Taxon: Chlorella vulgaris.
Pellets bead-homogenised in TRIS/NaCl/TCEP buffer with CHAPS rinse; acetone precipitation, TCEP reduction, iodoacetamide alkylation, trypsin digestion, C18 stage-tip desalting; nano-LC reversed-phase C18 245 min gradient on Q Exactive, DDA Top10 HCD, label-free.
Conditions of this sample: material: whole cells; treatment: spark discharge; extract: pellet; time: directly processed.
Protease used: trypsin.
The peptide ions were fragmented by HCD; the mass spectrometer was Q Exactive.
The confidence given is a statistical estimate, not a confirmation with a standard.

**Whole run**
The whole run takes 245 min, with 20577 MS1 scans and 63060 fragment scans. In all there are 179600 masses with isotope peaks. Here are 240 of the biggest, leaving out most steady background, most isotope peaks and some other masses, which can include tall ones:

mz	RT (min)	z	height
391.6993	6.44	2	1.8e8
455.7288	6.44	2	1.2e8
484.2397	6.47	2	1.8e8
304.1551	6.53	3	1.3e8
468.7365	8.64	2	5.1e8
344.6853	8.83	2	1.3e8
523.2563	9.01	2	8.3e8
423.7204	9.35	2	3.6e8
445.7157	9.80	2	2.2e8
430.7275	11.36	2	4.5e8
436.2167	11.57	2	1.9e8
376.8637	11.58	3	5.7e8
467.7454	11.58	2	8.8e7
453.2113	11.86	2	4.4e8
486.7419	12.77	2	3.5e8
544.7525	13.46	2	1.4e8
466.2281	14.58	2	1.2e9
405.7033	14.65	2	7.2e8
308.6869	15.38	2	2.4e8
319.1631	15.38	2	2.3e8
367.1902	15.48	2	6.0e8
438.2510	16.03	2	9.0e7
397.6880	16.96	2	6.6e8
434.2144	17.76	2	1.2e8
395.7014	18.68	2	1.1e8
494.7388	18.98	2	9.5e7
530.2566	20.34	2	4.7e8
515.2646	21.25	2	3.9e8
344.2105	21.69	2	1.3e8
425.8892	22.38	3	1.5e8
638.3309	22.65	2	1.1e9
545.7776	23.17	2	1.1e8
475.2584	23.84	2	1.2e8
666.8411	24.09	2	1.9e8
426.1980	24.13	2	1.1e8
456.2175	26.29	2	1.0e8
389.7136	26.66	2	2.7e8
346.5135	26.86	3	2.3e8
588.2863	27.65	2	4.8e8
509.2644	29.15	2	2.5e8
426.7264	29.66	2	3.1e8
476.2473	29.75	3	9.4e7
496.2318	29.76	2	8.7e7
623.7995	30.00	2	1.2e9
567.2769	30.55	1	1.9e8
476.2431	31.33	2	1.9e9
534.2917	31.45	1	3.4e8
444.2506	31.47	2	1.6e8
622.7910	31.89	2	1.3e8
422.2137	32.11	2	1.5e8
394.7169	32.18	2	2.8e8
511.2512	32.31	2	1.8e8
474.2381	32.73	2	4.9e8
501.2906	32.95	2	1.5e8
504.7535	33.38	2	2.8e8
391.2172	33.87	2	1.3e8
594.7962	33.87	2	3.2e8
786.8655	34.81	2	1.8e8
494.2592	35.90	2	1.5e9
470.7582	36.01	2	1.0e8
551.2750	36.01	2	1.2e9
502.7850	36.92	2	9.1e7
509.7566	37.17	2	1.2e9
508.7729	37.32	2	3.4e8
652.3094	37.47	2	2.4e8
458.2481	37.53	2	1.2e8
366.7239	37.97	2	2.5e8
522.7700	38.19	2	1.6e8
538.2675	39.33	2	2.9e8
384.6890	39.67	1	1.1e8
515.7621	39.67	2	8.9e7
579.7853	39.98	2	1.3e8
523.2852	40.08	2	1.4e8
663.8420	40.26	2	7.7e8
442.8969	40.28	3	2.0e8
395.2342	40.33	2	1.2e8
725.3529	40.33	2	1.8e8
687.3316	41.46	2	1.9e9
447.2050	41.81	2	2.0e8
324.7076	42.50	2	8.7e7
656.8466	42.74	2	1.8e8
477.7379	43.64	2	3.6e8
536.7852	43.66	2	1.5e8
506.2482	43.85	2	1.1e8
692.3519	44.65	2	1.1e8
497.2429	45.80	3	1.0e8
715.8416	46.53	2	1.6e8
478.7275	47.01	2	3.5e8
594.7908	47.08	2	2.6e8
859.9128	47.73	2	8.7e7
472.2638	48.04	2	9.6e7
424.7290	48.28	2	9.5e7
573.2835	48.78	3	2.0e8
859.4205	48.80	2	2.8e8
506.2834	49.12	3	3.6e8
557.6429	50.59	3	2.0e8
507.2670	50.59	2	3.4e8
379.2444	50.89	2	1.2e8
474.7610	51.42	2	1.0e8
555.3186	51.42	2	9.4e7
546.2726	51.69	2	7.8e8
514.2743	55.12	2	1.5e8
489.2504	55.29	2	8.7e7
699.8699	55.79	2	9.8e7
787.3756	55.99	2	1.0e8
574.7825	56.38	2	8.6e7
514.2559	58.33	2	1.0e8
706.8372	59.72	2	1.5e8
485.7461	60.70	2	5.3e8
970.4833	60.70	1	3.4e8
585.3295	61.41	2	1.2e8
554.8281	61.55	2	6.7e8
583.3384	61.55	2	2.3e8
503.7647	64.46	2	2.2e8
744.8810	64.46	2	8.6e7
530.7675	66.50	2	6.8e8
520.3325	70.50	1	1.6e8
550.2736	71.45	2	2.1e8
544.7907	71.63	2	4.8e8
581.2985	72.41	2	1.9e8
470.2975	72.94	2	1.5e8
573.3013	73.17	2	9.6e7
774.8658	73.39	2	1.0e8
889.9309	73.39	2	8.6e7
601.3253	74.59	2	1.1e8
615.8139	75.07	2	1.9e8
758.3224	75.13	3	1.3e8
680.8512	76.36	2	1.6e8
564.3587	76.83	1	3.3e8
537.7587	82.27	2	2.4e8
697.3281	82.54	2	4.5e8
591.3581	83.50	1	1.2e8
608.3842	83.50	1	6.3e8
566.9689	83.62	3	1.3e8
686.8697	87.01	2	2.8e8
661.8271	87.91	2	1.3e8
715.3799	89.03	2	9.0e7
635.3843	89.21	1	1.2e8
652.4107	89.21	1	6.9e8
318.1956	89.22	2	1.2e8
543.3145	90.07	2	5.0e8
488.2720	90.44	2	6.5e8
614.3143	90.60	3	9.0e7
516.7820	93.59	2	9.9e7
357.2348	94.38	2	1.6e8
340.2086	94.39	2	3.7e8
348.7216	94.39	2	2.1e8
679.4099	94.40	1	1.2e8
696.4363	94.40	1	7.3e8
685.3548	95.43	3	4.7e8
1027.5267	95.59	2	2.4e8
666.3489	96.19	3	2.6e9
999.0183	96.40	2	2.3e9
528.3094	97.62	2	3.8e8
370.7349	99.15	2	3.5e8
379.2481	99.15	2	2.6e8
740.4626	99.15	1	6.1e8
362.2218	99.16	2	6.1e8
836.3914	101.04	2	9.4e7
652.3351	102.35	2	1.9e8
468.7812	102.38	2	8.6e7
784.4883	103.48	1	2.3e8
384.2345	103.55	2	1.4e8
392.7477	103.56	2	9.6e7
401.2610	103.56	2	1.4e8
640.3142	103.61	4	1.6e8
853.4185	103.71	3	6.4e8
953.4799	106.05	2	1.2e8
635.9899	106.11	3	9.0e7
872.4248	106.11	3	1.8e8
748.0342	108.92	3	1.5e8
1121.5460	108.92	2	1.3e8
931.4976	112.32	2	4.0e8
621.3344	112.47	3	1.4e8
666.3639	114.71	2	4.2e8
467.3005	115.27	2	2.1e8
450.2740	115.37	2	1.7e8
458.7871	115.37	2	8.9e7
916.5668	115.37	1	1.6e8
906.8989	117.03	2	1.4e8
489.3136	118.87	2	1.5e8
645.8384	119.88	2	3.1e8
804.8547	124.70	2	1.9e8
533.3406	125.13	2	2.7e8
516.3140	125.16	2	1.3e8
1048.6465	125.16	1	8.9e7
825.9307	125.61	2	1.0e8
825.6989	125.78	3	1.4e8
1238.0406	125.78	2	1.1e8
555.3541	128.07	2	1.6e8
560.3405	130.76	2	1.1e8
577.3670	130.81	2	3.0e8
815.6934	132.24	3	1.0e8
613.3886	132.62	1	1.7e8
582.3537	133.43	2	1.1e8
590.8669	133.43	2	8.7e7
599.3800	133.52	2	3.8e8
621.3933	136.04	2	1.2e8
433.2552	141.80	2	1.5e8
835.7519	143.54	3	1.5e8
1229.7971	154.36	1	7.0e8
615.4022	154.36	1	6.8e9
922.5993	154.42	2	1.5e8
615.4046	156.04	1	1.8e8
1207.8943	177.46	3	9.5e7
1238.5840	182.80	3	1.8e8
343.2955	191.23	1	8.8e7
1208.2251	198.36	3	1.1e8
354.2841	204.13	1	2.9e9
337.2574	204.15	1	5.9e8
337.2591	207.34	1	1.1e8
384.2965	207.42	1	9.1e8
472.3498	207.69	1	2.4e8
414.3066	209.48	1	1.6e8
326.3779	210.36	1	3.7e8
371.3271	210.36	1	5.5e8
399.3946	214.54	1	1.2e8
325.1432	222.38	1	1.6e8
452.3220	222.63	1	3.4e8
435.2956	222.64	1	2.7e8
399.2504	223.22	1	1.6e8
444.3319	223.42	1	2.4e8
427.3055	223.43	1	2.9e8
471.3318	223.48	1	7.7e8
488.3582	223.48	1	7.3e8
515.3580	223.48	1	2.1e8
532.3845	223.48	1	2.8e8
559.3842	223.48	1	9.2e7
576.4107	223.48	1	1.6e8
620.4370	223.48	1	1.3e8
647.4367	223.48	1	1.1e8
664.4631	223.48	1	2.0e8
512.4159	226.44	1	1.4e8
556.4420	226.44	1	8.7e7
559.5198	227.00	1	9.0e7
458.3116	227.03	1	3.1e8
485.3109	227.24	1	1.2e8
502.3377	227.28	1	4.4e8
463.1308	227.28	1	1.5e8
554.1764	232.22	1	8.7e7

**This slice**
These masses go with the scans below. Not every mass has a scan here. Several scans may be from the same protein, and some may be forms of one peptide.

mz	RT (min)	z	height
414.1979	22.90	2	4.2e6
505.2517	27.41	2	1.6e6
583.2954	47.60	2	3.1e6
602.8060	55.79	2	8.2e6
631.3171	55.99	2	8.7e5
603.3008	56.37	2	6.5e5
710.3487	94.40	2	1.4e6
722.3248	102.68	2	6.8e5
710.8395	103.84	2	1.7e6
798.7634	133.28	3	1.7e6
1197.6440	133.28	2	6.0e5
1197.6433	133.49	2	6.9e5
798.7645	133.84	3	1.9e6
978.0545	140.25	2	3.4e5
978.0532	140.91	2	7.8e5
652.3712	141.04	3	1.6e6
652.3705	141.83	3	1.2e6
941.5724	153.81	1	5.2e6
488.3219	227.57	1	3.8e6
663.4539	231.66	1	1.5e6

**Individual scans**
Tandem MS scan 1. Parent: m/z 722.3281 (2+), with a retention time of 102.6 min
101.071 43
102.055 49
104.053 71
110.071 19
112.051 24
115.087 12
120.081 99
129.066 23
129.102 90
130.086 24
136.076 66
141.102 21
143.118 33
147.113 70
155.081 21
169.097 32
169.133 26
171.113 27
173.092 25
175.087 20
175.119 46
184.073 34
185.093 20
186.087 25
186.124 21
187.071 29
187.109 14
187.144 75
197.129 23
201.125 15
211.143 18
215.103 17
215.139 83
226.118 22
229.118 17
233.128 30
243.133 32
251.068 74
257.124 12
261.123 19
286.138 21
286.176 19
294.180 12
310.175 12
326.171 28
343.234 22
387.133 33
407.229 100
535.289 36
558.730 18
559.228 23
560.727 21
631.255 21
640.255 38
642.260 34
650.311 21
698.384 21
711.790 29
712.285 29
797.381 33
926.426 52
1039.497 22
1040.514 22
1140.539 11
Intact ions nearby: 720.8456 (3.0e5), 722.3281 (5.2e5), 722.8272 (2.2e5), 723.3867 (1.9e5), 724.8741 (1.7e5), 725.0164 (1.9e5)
Marked peaks: y1+ +K (147.113), y2+ +Y (310.175), y3+ +P (407.229), y5+ +GA (535.289), y6+ +D (650.311), y7+ +F (797.381), y8+ +E (926.426), y9+ +I (1039.497), y10+ +T (1140.539), y1-H2O+ (129.102), y1-NH3+ (130.086), b4-H2O+ (387.133), internal GAP (226.118), E immonium (102.055), M immonium (104.053), F immonium (120.081), Y immonium (136.076)
Suggested sequence: N[Deamidated]GMTIEFDGAPYK
Confidence: fairly high
Competing matches: none found

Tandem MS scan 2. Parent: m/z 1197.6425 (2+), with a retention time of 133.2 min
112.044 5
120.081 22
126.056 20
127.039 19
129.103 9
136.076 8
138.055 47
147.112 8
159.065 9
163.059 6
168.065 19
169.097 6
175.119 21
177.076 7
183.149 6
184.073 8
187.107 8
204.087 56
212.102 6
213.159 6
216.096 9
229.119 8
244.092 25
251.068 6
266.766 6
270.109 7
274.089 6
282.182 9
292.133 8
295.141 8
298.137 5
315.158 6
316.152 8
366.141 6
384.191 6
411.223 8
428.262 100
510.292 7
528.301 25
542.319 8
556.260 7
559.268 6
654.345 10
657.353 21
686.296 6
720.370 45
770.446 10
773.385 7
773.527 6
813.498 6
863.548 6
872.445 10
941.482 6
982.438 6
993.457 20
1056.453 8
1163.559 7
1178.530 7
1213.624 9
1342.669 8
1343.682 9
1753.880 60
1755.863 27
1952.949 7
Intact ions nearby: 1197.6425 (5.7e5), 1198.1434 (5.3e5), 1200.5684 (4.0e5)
Marked peaks: y1+ +R (175.119), y4+ +PGV (428.262), y7+ +ETD (773.385), y8+ +V (872.445), y11+ +LEV (1213.624), y12+ +E (1342.669), y16+ (1753.880), b2+ +VI (213.159), b5+ +SVE (528.301), b3-H2O+ (282.182), b5-H2O+ (510.292), internal DPG (270.109), internal SVE-H2O (298.137), internal SVE (316.152), internal PNTVEL (654.345), y12+ isotope (1343.682)
Suggested sequence: VISVELPNTVELEVVETDPGVR
Confidence: fairly high
Competing matches: none found

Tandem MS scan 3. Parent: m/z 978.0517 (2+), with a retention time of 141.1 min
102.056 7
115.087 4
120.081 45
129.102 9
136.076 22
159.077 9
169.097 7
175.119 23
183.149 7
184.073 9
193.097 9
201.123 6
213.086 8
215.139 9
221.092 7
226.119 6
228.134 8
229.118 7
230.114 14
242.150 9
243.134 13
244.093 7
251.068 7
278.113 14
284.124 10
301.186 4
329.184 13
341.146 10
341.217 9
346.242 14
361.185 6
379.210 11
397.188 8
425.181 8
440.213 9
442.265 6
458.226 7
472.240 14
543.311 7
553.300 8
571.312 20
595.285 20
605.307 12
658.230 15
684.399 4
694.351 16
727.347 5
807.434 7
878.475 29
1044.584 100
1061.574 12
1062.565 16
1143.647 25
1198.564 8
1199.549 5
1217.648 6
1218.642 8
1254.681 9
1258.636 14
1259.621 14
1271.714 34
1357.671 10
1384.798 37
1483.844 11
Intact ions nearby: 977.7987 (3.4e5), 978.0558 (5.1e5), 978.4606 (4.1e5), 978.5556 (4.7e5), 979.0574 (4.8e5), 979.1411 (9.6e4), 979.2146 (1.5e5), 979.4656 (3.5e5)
Marked peaks: y1+ +R (175.119), y3+ +GE (361.185), y9+ (1044.584), y10+ +V (1143.647), y11+ +Q (1271.714), y12+ +I (1384.798), y13+ +V (1483.844), b2+ +LE (243.134), b5+ +TGA (472.240), b6+ +V (571.312), b7+ +I (684.399), y11-NH3+ (1254.681), b6-H2O+ (553.300), a2+ (215.139), a6+ (543.311), internal TG (159.077), internal QV (228.134), internal TGA (230.114), internal IQ (242.150), internal TGAV (329.184), internal VIQ (341.217), E immonium (102.056), F immonium (120.081)
Suggested sequence: LETGAVIQVPLFINVGER
Confidence: fairly high
Competing matches: none found

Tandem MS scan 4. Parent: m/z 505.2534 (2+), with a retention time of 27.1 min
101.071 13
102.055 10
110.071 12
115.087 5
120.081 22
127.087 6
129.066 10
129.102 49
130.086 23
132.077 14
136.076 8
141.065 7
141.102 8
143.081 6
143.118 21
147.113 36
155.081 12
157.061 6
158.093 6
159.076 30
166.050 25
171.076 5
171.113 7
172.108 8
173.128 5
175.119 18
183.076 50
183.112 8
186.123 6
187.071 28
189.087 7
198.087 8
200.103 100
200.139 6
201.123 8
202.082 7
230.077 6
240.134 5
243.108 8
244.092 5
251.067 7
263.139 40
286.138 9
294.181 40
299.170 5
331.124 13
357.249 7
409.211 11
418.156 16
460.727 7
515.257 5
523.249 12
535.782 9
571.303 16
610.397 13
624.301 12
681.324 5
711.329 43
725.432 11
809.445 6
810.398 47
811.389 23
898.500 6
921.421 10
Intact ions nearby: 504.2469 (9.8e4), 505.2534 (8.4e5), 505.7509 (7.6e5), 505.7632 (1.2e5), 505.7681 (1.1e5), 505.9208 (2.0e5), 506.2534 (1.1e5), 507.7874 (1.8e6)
Marked peaks: y1+ +K (147.113), y2+ +F (294.181), y3+ +D (409.211), y4+ +N (523.249), y5+ +T (624.301), y6+ +S (711.329), y7+ +V (810.398), b2+ +AQ (200.103), b3+ +V (299.170), y1-H2O+ (129.102), y1-NH3+ (130.086), y8-H2O++ (460.727), b2-NH3+ (183.076), a2+ (172.108), internal ST-H2O (171.076), internal ST (189.087), internal ND-CO (202.082), internal ND (230.077), internal TND (331.124), internal STND (418.156), Q immonium (101.071), F immonium (120.081)
Suggested sequence: AQVSTNDFK
Confidence: high
Competing matches: none found

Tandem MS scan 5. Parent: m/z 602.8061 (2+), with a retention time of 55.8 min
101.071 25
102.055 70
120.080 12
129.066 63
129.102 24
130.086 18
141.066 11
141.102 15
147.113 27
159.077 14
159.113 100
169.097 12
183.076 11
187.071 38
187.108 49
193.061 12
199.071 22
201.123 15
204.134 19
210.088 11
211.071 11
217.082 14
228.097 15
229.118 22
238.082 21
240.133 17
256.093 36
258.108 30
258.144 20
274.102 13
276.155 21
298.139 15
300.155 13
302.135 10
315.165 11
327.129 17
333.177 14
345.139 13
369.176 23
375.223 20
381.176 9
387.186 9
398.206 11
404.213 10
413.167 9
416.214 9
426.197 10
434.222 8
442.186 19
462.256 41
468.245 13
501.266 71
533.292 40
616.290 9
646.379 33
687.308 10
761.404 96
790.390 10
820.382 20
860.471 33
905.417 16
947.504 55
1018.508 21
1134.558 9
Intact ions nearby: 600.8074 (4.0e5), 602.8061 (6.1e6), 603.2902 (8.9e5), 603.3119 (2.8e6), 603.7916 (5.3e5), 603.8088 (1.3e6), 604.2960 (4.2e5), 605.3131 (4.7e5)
Marked peaks: y1+ +K (147.113), y2+ +E (276.155), y3+ +V (375.223), y4+ +S (462.256), y5+ +A (533.292), y6+ +L (646.379), y7+ +D (761.404), y8+ +V (860.471), y9+ +S (947.504), b2+ +AG (129.066), b3+ +E (258.108), b4+ +S (345.139), y1-H2O+ (129.102), y1-NH3+ (130.086), y2-H2O+ (258.144), b4-H2O+ (327.129), b5-H2O+ (426.197), a2+ (101.071), internal GES-H2O (256.093), internal GES (274.102), internal DLA (300.155), internal SVD (302.135), internal DLAS (387.186), E immonium (102.055)
Suggested sequence: AGESVDLASVEK
Confidence: high
Competing matches: none found

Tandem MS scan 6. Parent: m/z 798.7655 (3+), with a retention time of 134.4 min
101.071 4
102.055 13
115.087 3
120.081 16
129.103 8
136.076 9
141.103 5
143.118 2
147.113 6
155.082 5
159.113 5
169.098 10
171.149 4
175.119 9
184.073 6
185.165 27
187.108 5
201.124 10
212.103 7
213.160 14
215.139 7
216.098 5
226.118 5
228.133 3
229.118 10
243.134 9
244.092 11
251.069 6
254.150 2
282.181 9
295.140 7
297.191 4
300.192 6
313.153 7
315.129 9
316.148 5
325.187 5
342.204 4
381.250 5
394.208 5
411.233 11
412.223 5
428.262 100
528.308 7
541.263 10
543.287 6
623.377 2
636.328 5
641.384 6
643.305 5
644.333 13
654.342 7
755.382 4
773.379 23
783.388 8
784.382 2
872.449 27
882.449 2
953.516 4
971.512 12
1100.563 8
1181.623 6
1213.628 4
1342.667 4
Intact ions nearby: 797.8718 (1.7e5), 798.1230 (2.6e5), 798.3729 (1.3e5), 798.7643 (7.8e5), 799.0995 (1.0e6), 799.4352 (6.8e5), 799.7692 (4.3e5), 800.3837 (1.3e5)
Same neutral mass as scan 2, in a different charge state. The peaks in common include that scan's b2+, b5+, y1+, y4+, y7+, y8+, y11+ and y12+.
Marked peaks: y1+ +R (175.119), y4+ +PGV (428.262), y5+ +D (543.287), y6+ +T (644.333), y7+ +E (773.379), y8+ +V (872.449), y9+ +V (971.512), y10+ +E (1100.563), y11+ +L (1213.628), y12+ +E (1342.667), b2+ +VI (213.160), b3+ +S (300.192), b5+ +VE (528.308), b6+ +L (641.384), b9+ +PNT (953.516), b11+ +VE (1181.623), y4-NH3+ (411.233), b3-H2O+ (282.181), b4-H2O+ (381.250), b6-H2O+ (623.377), a2+ (185.165), internal PG (155.082), internal SV-CO (159.113), internal SV-H2O (169.098), internal SV (187.108), internal IS (201.124), internal PN (212.103), internal EL-CO (215.139), internal NT (216.098), internal VE (229.118), internal EL (243.134), internal PGV (254.150), internal PNT-H2O (295.140), internal PNT (313.153), internal SVE (316.148), internal LPN (325.187), internal VEL (342.204), internal PNTVE (541.263), internal PNTVEL (654.342), E immonium (102.055)
Suggested sequence: VISVELPNTVELEVVETDPGVR
Confidence: high
Competing matches: none found

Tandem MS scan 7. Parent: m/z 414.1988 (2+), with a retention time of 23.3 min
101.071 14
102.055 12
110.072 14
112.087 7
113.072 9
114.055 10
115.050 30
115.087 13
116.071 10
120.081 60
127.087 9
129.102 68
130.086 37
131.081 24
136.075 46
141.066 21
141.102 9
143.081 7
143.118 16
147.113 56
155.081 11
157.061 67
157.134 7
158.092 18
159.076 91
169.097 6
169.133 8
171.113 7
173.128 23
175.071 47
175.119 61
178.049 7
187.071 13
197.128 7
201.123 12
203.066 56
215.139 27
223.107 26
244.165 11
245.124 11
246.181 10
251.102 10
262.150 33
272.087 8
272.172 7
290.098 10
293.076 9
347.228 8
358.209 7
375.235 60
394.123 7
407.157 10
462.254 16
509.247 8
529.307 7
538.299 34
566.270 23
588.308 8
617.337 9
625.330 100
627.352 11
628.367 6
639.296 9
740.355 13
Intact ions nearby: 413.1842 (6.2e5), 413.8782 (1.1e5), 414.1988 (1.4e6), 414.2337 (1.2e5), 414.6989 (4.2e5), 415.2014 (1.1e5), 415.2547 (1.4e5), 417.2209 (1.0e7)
Marked peaks: y1+ +R (175.119), y2+ +S (262.150), y3+ +L (375.235), y4+ +Y (538.299), y5+ +S (625.330), y6+ +D (740.355), b2+ +SD (203.066), b3+ +S (290.098), y1-NH3+ (158.092), y2-NH3+ (245.124), y3-NH3+ (358.209), b3-H2O+ (272.087), a2+ (175.071), R-NH3 immonium (112.087), Y immonium (136.075)
Suggested sequence: SDSYLSR
Confidence: high
Competing matches: none found

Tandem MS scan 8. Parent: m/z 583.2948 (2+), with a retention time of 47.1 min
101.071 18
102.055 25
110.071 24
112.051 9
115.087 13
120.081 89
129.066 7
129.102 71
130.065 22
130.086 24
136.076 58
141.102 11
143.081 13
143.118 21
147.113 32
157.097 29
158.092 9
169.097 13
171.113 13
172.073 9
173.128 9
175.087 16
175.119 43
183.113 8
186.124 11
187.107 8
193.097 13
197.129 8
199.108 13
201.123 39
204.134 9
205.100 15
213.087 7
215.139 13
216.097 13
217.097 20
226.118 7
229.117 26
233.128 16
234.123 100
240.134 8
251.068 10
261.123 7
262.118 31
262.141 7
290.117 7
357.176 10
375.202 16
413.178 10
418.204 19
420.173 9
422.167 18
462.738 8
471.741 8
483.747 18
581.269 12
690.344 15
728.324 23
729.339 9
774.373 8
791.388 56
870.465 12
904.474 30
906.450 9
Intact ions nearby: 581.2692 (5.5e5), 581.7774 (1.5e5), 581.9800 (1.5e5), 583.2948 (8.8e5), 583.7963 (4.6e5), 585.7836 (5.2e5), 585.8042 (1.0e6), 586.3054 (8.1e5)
Marked peaks: y1+ +K (147.113), y2+ +D (262.141), y6+ (690.344), y7+ +T (791.388), y8+ +I (904.474), b2+ +NF (262.118), b3+ +I (375.202), y1-H2O+ (129.102), y1-NH3+ (130.086), a2+ (234.123), F immonium (120.081)
Suggested sequence: NFITNNTVDK
Confidence: high
Competing matches: none found

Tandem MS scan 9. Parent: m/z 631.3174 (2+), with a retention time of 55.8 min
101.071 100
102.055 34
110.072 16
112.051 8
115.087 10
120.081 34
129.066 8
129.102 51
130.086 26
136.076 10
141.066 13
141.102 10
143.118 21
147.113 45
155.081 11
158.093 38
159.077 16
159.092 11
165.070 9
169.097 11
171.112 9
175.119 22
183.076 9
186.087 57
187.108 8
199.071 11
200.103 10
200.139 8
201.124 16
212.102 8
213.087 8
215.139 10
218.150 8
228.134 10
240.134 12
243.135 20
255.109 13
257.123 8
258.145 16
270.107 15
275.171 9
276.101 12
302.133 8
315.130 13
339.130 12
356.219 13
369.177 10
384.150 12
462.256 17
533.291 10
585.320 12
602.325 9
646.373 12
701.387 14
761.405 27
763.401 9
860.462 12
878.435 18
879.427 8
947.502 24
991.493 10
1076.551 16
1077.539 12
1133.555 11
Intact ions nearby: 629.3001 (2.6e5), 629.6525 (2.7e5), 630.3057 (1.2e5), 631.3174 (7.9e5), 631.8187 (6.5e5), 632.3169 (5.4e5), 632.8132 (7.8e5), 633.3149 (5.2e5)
Relative to scan 5, this peptide measures about 57.02 Da heavier. Shared peaks include scan 5's y1+, y4+, y5+, y6+, y7+, y8+ and y9+. Moved by the same mass: that scan's b2+ to 186.087, b3+ to 315.130.
Marked peaks: y1+ +K (147.113), y4+ +SVE (462.256), y5+ +A (533.291), y6+ +L (646.373), y7+ +D (761.405), y8+ +V (860.462), y9+ +S (947.502), y10+ +E (1076.551), y11+ +G (1133.555), b1+ +[Carbamidomethyl]-A (129.066), b2+ +G (186.087), b3+ +E (315.130), y1-H2O+ (129.102), y1-NH3+ (130.086), y2-H2O+ (258.145), b4-H2O+ (384.150), a1+ (101.071), a2+ (158.093), internal AS-H2O (141.066), internal AS (159.077), internal SV-H2O (169.097), internal SV (187.108), internal SVD (302.133), E immonium (102.055)
Suggested sequence: [Carbamidomethyl]-AGESVDLASVEK
Confidence: fairly high
Competing matches: none found

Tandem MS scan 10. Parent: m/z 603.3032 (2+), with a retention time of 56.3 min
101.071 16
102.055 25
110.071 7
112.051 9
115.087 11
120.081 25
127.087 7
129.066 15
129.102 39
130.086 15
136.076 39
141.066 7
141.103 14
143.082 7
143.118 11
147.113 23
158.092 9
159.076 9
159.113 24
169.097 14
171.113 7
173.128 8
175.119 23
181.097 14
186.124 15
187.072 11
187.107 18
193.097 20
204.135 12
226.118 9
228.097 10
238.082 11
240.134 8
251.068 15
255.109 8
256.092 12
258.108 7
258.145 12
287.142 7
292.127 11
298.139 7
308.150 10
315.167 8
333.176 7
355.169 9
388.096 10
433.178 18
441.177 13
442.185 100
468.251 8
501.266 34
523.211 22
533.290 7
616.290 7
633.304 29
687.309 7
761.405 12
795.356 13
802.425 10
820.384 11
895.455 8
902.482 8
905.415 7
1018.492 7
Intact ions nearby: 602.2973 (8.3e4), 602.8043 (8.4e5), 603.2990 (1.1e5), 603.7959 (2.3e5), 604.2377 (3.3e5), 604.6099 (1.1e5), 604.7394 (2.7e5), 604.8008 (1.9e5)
Marked peaks: y1+ +K (147.113), y5+ (533.290), y7+ +DL (761.405), b2+ +AG (129.066), b3+ +E (258.108), y1-H2O+ (129.102), y1-NH3+ (130.086), y2-H2O+ (258.145), a2+ (101.071), E immonium (102.055)
Suggested sequence: AGESVDLASVEK picked at isotope +1
Confidence: medium
Competing matches: none found

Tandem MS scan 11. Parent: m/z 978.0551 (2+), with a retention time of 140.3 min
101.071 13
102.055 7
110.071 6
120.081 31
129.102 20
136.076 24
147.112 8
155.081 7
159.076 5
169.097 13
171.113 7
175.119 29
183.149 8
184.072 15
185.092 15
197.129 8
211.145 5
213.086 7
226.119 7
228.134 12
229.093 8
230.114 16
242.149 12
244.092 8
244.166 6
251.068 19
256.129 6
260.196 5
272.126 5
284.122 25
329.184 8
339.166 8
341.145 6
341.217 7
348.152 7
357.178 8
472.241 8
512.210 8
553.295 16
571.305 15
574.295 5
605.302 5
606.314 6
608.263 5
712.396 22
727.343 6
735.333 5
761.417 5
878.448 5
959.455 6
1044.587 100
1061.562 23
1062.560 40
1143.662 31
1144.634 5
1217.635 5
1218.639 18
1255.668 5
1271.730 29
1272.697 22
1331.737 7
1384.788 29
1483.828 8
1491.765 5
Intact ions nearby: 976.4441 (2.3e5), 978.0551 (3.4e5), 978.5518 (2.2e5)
The same precursor as scan 3. The peaks in common include that scan's b5+, b6+, y1+, y9+, y10+, y11+ and y12+.
Marked peaks: y1+ +R (175.119), y5+ (574.295), y9+ (1044.587), y10+ +V (1143.662), y11+ +Q (1271.730), y12+ +I (1384.788), b5+ (472.241), b6+ +V (571.305), b6-H2O+ (553.295), internal GAV (228.134), internal TGA (230.114), internal TGAV (329.184), internal VIQ (341.217), Q immonium (101.071), E immonium (102.055), F immonium (120.081)
Suggested sequence: LETGAVIQVPLFINVGER
Confidence: fairly high
Competing matches: none found

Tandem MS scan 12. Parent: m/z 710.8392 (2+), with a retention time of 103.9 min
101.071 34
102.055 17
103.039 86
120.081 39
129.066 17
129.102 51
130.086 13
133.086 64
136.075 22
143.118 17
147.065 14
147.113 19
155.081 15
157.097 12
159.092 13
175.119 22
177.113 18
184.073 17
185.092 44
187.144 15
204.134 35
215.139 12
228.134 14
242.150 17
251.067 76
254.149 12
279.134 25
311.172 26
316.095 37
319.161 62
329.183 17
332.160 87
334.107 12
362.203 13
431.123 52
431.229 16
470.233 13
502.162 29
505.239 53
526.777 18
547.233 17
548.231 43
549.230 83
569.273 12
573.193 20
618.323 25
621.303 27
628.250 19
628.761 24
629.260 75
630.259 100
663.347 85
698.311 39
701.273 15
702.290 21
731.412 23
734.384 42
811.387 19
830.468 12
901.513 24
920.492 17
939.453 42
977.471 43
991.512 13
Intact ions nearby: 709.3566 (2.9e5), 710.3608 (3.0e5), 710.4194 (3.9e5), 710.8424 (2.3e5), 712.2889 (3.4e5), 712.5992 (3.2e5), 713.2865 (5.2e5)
Marked peaks: y1+ +K (147.113), y2+ +G (204.134), y3+ +N[Deamidated] (319.161), y4+ +W (505.239), y5+ +L (618.323), y6+ +L (731.412), y8+ +AV (901.513), b3+ +EGM[Oxidation] (334.107), y1-H2O+ (129.102), y1-NH3+ (130.086), b3-H2O+ (316.095), b4-H2O+ (431.123), b5-H2O+ (502.162), b6-H2O+ (573.193), a1+ (102.055), internal AAV (242.150), W immonium (159.092)
Suggested sequence: EGM[Oxidation]DAAVLLWN[Deamidated]GK
Confidence: high
Competing matches: none found

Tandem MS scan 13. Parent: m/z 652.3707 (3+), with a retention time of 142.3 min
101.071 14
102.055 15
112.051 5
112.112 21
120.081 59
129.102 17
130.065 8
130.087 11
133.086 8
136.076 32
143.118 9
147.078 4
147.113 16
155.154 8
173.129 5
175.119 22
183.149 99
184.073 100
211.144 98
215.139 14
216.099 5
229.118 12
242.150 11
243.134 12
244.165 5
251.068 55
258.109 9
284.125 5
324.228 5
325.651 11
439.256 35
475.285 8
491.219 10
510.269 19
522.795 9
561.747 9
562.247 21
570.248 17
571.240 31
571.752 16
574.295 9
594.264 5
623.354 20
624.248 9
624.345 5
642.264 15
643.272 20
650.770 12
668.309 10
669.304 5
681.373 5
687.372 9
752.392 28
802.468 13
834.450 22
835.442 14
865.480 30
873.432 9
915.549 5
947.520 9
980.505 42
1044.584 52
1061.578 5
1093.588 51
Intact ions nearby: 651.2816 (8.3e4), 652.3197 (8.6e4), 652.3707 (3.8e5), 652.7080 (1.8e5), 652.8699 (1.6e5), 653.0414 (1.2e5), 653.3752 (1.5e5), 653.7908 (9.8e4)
The same neutral mass as scan 3, in a different charge state. Recurring here: scan 3's b2+, y1+ and y9+.
Marked peaks: y1+ +R (175.119), y5+ (574.295), y7+ +FI (834.450), y9+ +PL (1044.584), y9++ (522.795), b2+ +LE (243.134), a2+ (215.139), Q immonium (101.071), E immonium (102.055), F immonium (120.081)
Suggested sequence: LETGAVIQVPLFINVGER
Confidence: fairly high
Competing matches: none found

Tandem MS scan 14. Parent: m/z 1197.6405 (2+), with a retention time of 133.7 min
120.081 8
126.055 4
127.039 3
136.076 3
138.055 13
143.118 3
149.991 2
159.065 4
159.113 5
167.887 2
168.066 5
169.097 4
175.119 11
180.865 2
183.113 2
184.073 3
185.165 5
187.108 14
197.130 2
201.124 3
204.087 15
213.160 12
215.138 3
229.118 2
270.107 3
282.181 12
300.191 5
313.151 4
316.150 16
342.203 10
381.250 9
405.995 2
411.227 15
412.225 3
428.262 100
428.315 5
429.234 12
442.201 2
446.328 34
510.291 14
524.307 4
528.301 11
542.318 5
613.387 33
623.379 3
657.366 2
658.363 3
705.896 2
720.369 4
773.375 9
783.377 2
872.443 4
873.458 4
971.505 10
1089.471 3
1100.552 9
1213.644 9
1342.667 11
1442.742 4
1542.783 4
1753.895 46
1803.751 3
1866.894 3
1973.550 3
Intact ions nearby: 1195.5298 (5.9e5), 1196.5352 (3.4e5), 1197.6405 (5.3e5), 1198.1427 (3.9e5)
The same precursor as scan 2. Recurring here: that scan's b5+, y1+, y4+, y7+, y8+, y11+, y12+ and y16+.
Marked peaks: y1+ +R (175.119), y4+ +PGV (428.262), y7+ +ETD (773.375), y8+ +V (872.443), y9+ +V (971.505), y10+ +E (1100.552), y11+ +L (1213.644), y12+ +E (1342.667), y14+ +TV (1542.783), y16+ +PN (1753.895), b2+ +VI (213.160), b3+ +S (300.191), b5+ +VE (528.301), y4-NH3+ (411.227), b3-H2O+ (282.181), b4-H2O+ (381.250), b5-H2O+ (510.291), b6-H2O+ (623.379), a2+ (185.165), internal SV-CO (159.113), internal SV-H2O (169.097), internal IS-H2O (183.113), internal SV (187.108), internal IS (201.124), internal VE (229.118), internal DPG (270.107), internal PNT (313.151), internal SVE (316.150), internal VEL (342.203), internal ISVE (429.234)
Suggested sequence: VISVELPNTVELEVVETDPGVR
Confidence: high
Competing matches: none found

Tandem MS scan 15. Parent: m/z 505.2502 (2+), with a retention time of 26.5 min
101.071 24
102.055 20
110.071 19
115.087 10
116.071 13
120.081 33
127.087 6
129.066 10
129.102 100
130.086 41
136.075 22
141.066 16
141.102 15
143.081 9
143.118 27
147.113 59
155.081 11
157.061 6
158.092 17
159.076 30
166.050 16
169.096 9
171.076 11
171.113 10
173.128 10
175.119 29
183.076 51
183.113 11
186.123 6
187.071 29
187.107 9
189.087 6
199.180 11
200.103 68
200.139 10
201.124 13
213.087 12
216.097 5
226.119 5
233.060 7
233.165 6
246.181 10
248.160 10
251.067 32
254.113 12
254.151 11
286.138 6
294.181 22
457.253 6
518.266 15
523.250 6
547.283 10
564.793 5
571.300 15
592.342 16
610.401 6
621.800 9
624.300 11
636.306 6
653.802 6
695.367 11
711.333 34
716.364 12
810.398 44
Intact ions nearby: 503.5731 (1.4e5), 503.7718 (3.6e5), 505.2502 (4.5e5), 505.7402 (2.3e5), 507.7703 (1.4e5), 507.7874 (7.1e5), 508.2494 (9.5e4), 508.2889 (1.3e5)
The same precursor as scan 4. Recurring here: that scan's b2+, y1+, y2+, y4+, y5+, y6+ and y7+.
Marked peaks: y1+ +K (147.113), y2+ +F (294.181), y4+ +ND (523.250), y5+ +T (624.300), y6+ +S (711.333), y7+ +V (810.398), b2+ +AQ (200.103), y1-H2O+ (129.102), y1-NH3+ (130.086), b2-NH3+ (183.076), Q immonium (101.071), F immonium (120.081)
Suggested sequence: AQVSTNDFK
Confidence: high
Competing matches: none found

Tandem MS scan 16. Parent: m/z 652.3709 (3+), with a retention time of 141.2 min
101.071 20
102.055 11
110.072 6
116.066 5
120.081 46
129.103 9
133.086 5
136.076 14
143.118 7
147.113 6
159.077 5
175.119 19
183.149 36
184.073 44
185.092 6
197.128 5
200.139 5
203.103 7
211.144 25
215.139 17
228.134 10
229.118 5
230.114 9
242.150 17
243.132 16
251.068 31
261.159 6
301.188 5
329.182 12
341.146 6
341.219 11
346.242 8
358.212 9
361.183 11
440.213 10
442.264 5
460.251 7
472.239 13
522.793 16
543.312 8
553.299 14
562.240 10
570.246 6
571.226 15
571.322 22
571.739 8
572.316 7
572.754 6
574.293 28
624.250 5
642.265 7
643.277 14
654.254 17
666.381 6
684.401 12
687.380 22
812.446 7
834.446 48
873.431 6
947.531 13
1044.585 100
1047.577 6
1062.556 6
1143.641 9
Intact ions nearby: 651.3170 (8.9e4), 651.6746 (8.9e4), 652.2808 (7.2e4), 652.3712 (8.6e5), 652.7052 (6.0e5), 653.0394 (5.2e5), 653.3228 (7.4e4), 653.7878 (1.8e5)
The same precursor as scan 13. Recurring here: scan 13's b2+, y1+, y5+, y7+, y9+ and y9++.
Marked peaks: y1+ +R (175.119), y3+ +GE (361.183), y4+ +V (460.251), y5+ +N (574.293), y6+ +I (687.380), y7+ +F (834.446), y8+ +L (947.531), y9+ +P (1044.585), y9++ (522.793), y10+ +V (1143.641), b2+ +LE (243.132), b5+ +TGA (472.239), b7+ +VI (684.401), b8+ +Q (812.446), b6-H2O+ (553.299), b7-H2O+ (666.381), a2+ (215.139), internal TG (159.077), internal PL-CO (183.149), internal VP (197.128), internal QV-CO (200.139), internal PL (211.144), internal QV (228.134), internal TGA (230.114), internal IQ (242.150), internal LF (261.159), internal TGAV (329.182), internal VIQ (341.219), internal PLF (358.212), Q immonium (101.071), E immonium (102.055), F immonium (120.081)
Suggested sequence: LETGAVIQVPLFINVGER
Confidence: high
Competing matches: none found

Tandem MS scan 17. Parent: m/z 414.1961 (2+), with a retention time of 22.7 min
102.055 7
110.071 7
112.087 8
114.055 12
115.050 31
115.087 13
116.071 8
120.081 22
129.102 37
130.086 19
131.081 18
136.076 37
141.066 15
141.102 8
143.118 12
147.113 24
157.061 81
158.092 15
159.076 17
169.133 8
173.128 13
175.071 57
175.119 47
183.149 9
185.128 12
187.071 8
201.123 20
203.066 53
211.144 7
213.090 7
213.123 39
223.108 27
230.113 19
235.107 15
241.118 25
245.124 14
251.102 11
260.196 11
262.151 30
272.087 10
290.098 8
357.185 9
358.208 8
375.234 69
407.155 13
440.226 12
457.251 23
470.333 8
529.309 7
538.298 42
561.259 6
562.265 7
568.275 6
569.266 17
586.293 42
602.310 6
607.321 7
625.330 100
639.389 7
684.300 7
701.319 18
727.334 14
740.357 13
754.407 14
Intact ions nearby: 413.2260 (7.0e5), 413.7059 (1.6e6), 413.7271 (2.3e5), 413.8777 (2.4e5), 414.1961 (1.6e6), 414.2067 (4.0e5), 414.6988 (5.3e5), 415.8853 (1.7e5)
Same precursor as scan 7. The peaks in common include scan 7's b2+, b3+, y1+, y2+, y3+, y4+, y5+ and y6+.
Marked peaks: y1+ +R (175.119), y2+ +S (262.151), y3+ +L (375.234), y4+ +Y (538.298), y5+ +S (625.330), y6+ +D (740.357), b2+ +SD (203.066), b3+ +S (290.098), y1-NH3+ (158.092), y2-NH3+ (245.124), y3-NH3+ (358.208), y5-H2O+ (607.321), b3-H2O+ (272.087), a2+ (175.071), R-NH3 immonium (112.087), Y immonium (136.076)
Suggested sequence: SDSYLSR
Confidence: fairly high
Competing matches: none found

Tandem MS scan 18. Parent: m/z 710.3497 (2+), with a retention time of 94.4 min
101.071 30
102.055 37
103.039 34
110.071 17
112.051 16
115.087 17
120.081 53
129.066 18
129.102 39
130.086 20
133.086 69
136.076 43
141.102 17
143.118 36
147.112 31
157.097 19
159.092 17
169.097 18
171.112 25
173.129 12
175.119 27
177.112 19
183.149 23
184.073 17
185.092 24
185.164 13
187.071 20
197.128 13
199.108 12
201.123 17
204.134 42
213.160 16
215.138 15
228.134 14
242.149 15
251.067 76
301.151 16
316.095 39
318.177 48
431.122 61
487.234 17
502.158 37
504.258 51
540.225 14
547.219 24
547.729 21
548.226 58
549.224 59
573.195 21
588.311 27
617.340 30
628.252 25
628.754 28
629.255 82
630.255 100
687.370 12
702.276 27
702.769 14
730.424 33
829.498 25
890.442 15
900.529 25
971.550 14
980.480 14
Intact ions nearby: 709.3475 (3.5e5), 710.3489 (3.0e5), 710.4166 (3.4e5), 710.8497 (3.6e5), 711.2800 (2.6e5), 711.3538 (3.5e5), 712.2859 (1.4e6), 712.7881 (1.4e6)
Against scan 12, this peptide measures about 0.98 Da lighter. Shared peaks include that scan's y1+ and y2+. Shifted by that mass: that scan's y3+ to 318.177, y4+ to 504.258, y5+ to 617.340, y6+ to 730.424, y8+ to 900.529.
Marked peaks: y1+ +K (147.112), y2+ +G (204.134), y3+ +N (318.177), y4+ +W (504.258), y5+ +L (617.340), y6+ +L (730.424), y7+ +V (829.498), y8+ +A (900.529), b2+ +EG (187.071), y1-H2O+ (129.102), y1-NH3+ (130.086), y3-NH3+ (301.151), y4-NH3+ (487.234), b3-H2O+ (316.095), b4-H2O+ (431.122), b5-H2O+ (502.158), b6-H2O+ (573.195), a1+ (102.055), internal AAV (242.149), W immonium (159.092)
Suggested sequence: EGM[Oxidation]DAAVLLWNGK
Confidence: high
Competing matches: none found

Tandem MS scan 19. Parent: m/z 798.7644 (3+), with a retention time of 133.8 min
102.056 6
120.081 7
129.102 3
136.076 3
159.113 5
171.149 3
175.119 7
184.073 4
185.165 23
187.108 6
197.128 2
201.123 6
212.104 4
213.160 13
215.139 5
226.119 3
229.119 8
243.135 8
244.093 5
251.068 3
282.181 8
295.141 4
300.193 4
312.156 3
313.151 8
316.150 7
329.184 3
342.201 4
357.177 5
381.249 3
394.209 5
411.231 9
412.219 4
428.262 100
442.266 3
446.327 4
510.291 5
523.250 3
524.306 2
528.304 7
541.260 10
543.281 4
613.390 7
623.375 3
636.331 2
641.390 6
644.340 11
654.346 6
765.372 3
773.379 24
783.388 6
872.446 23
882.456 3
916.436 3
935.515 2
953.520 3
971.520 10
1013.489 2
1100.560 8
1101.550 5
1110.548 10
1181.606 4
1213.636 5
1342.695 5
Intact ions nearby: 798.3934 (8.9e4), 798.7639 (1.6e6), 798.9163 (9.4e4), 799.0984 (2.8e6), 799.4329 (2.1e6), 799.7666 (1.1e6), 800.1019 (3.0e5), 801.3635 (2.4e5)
Same neutral mass as scan 2, at another charge. Shared peaks include scan 2's b2+, b5+, y1+, y4+, y7+, y8+, y11+ and y12+.
Marked peaks: y1+ +R (175.119), y4+ +PGV (428.262), y5+ +D (543.281), y6+ +T (644.340), y7+ +E (773.379), y8+ +V (872.446), y9+ +V (971.520), y10+ +E (1100.560), y11+ +L (1213.636), y12+ +E (1342.695), b2+ +VI (213.160), b3+ +S (300.193), b5+ +VE (528.304), b6+ +L (641.390), b9+ +PNT (953.520), y4-NH3+ (411.231), b3-H2O+ (282.181), b4-H2O+ (381.249), b5-H2O+ (510.291), b6-H2O+ (623.375), b9-H2O+ (935.515), a2+ (185.165), a6+ (613.390), internal SV-CO (159.113), internal SV (187.108), internal IS (201.123), internal PN (212.104), internal EL-CO (215.139), internal VE (229.119), internal EL (243.135), internal PNT-H2O (295.141), internal PNT (313.151), internal SVE (316.150), internal VEL (342.201), internal PNTV (412.219), internal PNTVE (541.260), internal PNTVEL (654.346), E immonium (102.056)
Suggested sequence: VISVELPNTVELEVVETDPGVR
Confidence: high
Competing matches: none found

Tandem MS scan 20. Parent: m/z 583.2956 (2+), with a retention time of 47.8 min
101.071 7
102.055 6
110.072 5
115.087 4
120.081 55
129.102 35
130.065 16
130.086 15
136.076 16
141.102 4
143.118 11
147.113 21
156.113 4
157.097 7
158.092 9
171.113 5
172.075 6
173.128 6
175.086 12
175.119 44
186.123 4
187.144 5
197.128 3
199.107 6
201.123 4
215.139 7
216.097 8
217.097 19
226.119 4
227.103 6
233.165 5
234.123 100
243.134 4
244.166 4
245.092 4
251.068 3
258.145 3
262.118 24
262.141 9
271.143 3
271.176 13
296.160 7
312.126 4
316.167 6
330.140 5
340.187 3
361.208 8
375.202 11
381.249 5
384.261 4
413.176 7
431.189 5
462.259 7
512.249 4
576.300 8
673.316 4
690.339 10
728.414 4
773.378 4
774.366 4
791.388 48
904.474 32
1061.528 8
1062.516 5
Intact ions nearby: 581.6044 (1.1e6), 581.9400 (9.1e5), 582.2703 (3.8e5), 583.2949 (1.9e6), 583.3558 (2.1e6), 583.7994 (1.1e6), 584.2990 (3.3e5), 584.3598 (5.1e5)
The same precursor as scan 8. Shared peaks include that scan's b2+, b3+, y1+, y2+, y6+, y7+ and y8+.
Marked peaks: y1+ +K (147.113), y2+ +D (262.141), y3+ +V (361.208), y4+ +T (462.259), y5+ +N (576.300), y6+ +N (690.339), y7+ +T (791.388), y8+ +I (904.474), b2+ +NF (262.118), b3+ +I (375.202), y1-H2O+ (129.102), y1-NH3+ (130.086), y6-NH3+ (673.316), y7-H2O+ (773.378), y7-NH3+ (774.366), b2-NH3+ (245.092), a2+ (234.123), internal TV-CO (173.128), internal IT-CO (187.144), internal IT-H2O (197.128), internal TV (201.123), internal IT (215.139), internal TN (216.097), internal TNN (330.140), internal TNNT (431.189), F immonium (120.081)
Suggested sequence: NFITNNTVDK
Confidence: high
Competing matches: none found

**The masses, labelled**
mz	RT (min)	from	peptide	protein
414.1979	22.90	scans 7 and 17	SDSYLSR	Elongation factor P (A0A9D4TRX2)
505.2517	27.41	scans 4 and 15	AQVSTNDFK	Elongation factor P (A0A9D4TRX2)
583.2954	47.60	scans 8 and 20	NFITNNTVDK	Elongation factor P (A0A9D4TRX2)
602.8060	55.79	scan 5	AGESVDLASVEK	Elongation factor P (A0A9D4TRX2)
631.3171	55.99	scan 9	[Carbamidomethyl]-AGESVDLASVEK	Elongation factor P (A0A9D4TRX2)
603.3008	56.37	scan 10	AGESVDLASVEK picked at isotope +1 (uncertain)	Elongation factor P (A0A9D4TRX2), if the peptide is right
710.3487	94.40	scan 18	EGM[Oxidation]DAAVLLWNGK	Elongation factor P (A0A9D4TRX2)
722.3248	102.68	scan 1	N[Deamidated]GMTIEFDGAPYK	Elongation factor P (A0A9D4TRX2)
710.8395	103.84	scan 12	EGM[Oxidation]DAAVLLWN[Deamidated]GK	Elongation factor P (A0A9D4TRX2)
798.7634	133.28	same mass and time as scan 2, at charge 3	VISVELPNTVELEVVETDPGVR	Elongation factor P (A0A9D4TRX2)
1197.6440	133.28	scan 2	VISVELPNTVELEVVETDPGVR	Elongation factor P (A0A9D4TRX2)
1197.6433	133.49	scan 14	VISVELPNTVELEVVETDPGVR	Elongation factor P (A0A9D4TRX2)
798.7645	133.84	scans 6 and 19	VISVELPNTVELEVVETDPGVR	Elongation factor P (A0A9D4TRX2)
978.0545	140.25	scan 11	LETGAVIQVPLFINVGER	Elongation factor P (A0A9D4TRX2)
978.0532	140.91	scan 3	LETGAVIQVPLFINVGER	Elongation factor P (A0A9D4TRX2)
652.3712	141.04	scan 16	LETGAVIQVPLFINVGER	Elongation factor P (A0A9D4TRX2)
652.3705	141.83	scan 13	LETGAVIQVPLFINVGER	Elongation factor P (A0A9D4TRX2)
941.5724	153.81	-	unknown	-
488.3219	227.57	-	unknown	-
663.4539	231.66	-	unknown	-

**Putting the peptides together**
- Scans 1, 2, 3, 4, 5, 6, 7, 8, 9, 11, 12, 13, 14, 15, 16, 17, 18, 19 and 20: 8 peptides of Elongation factor P (D9Q98_003774, A0A9D4TRX2). These scans cover residues 35-56, 78-87, 91-102, 140-174, 187-204 and 211-217 of its 220 residues. Scan 10 may belong here too.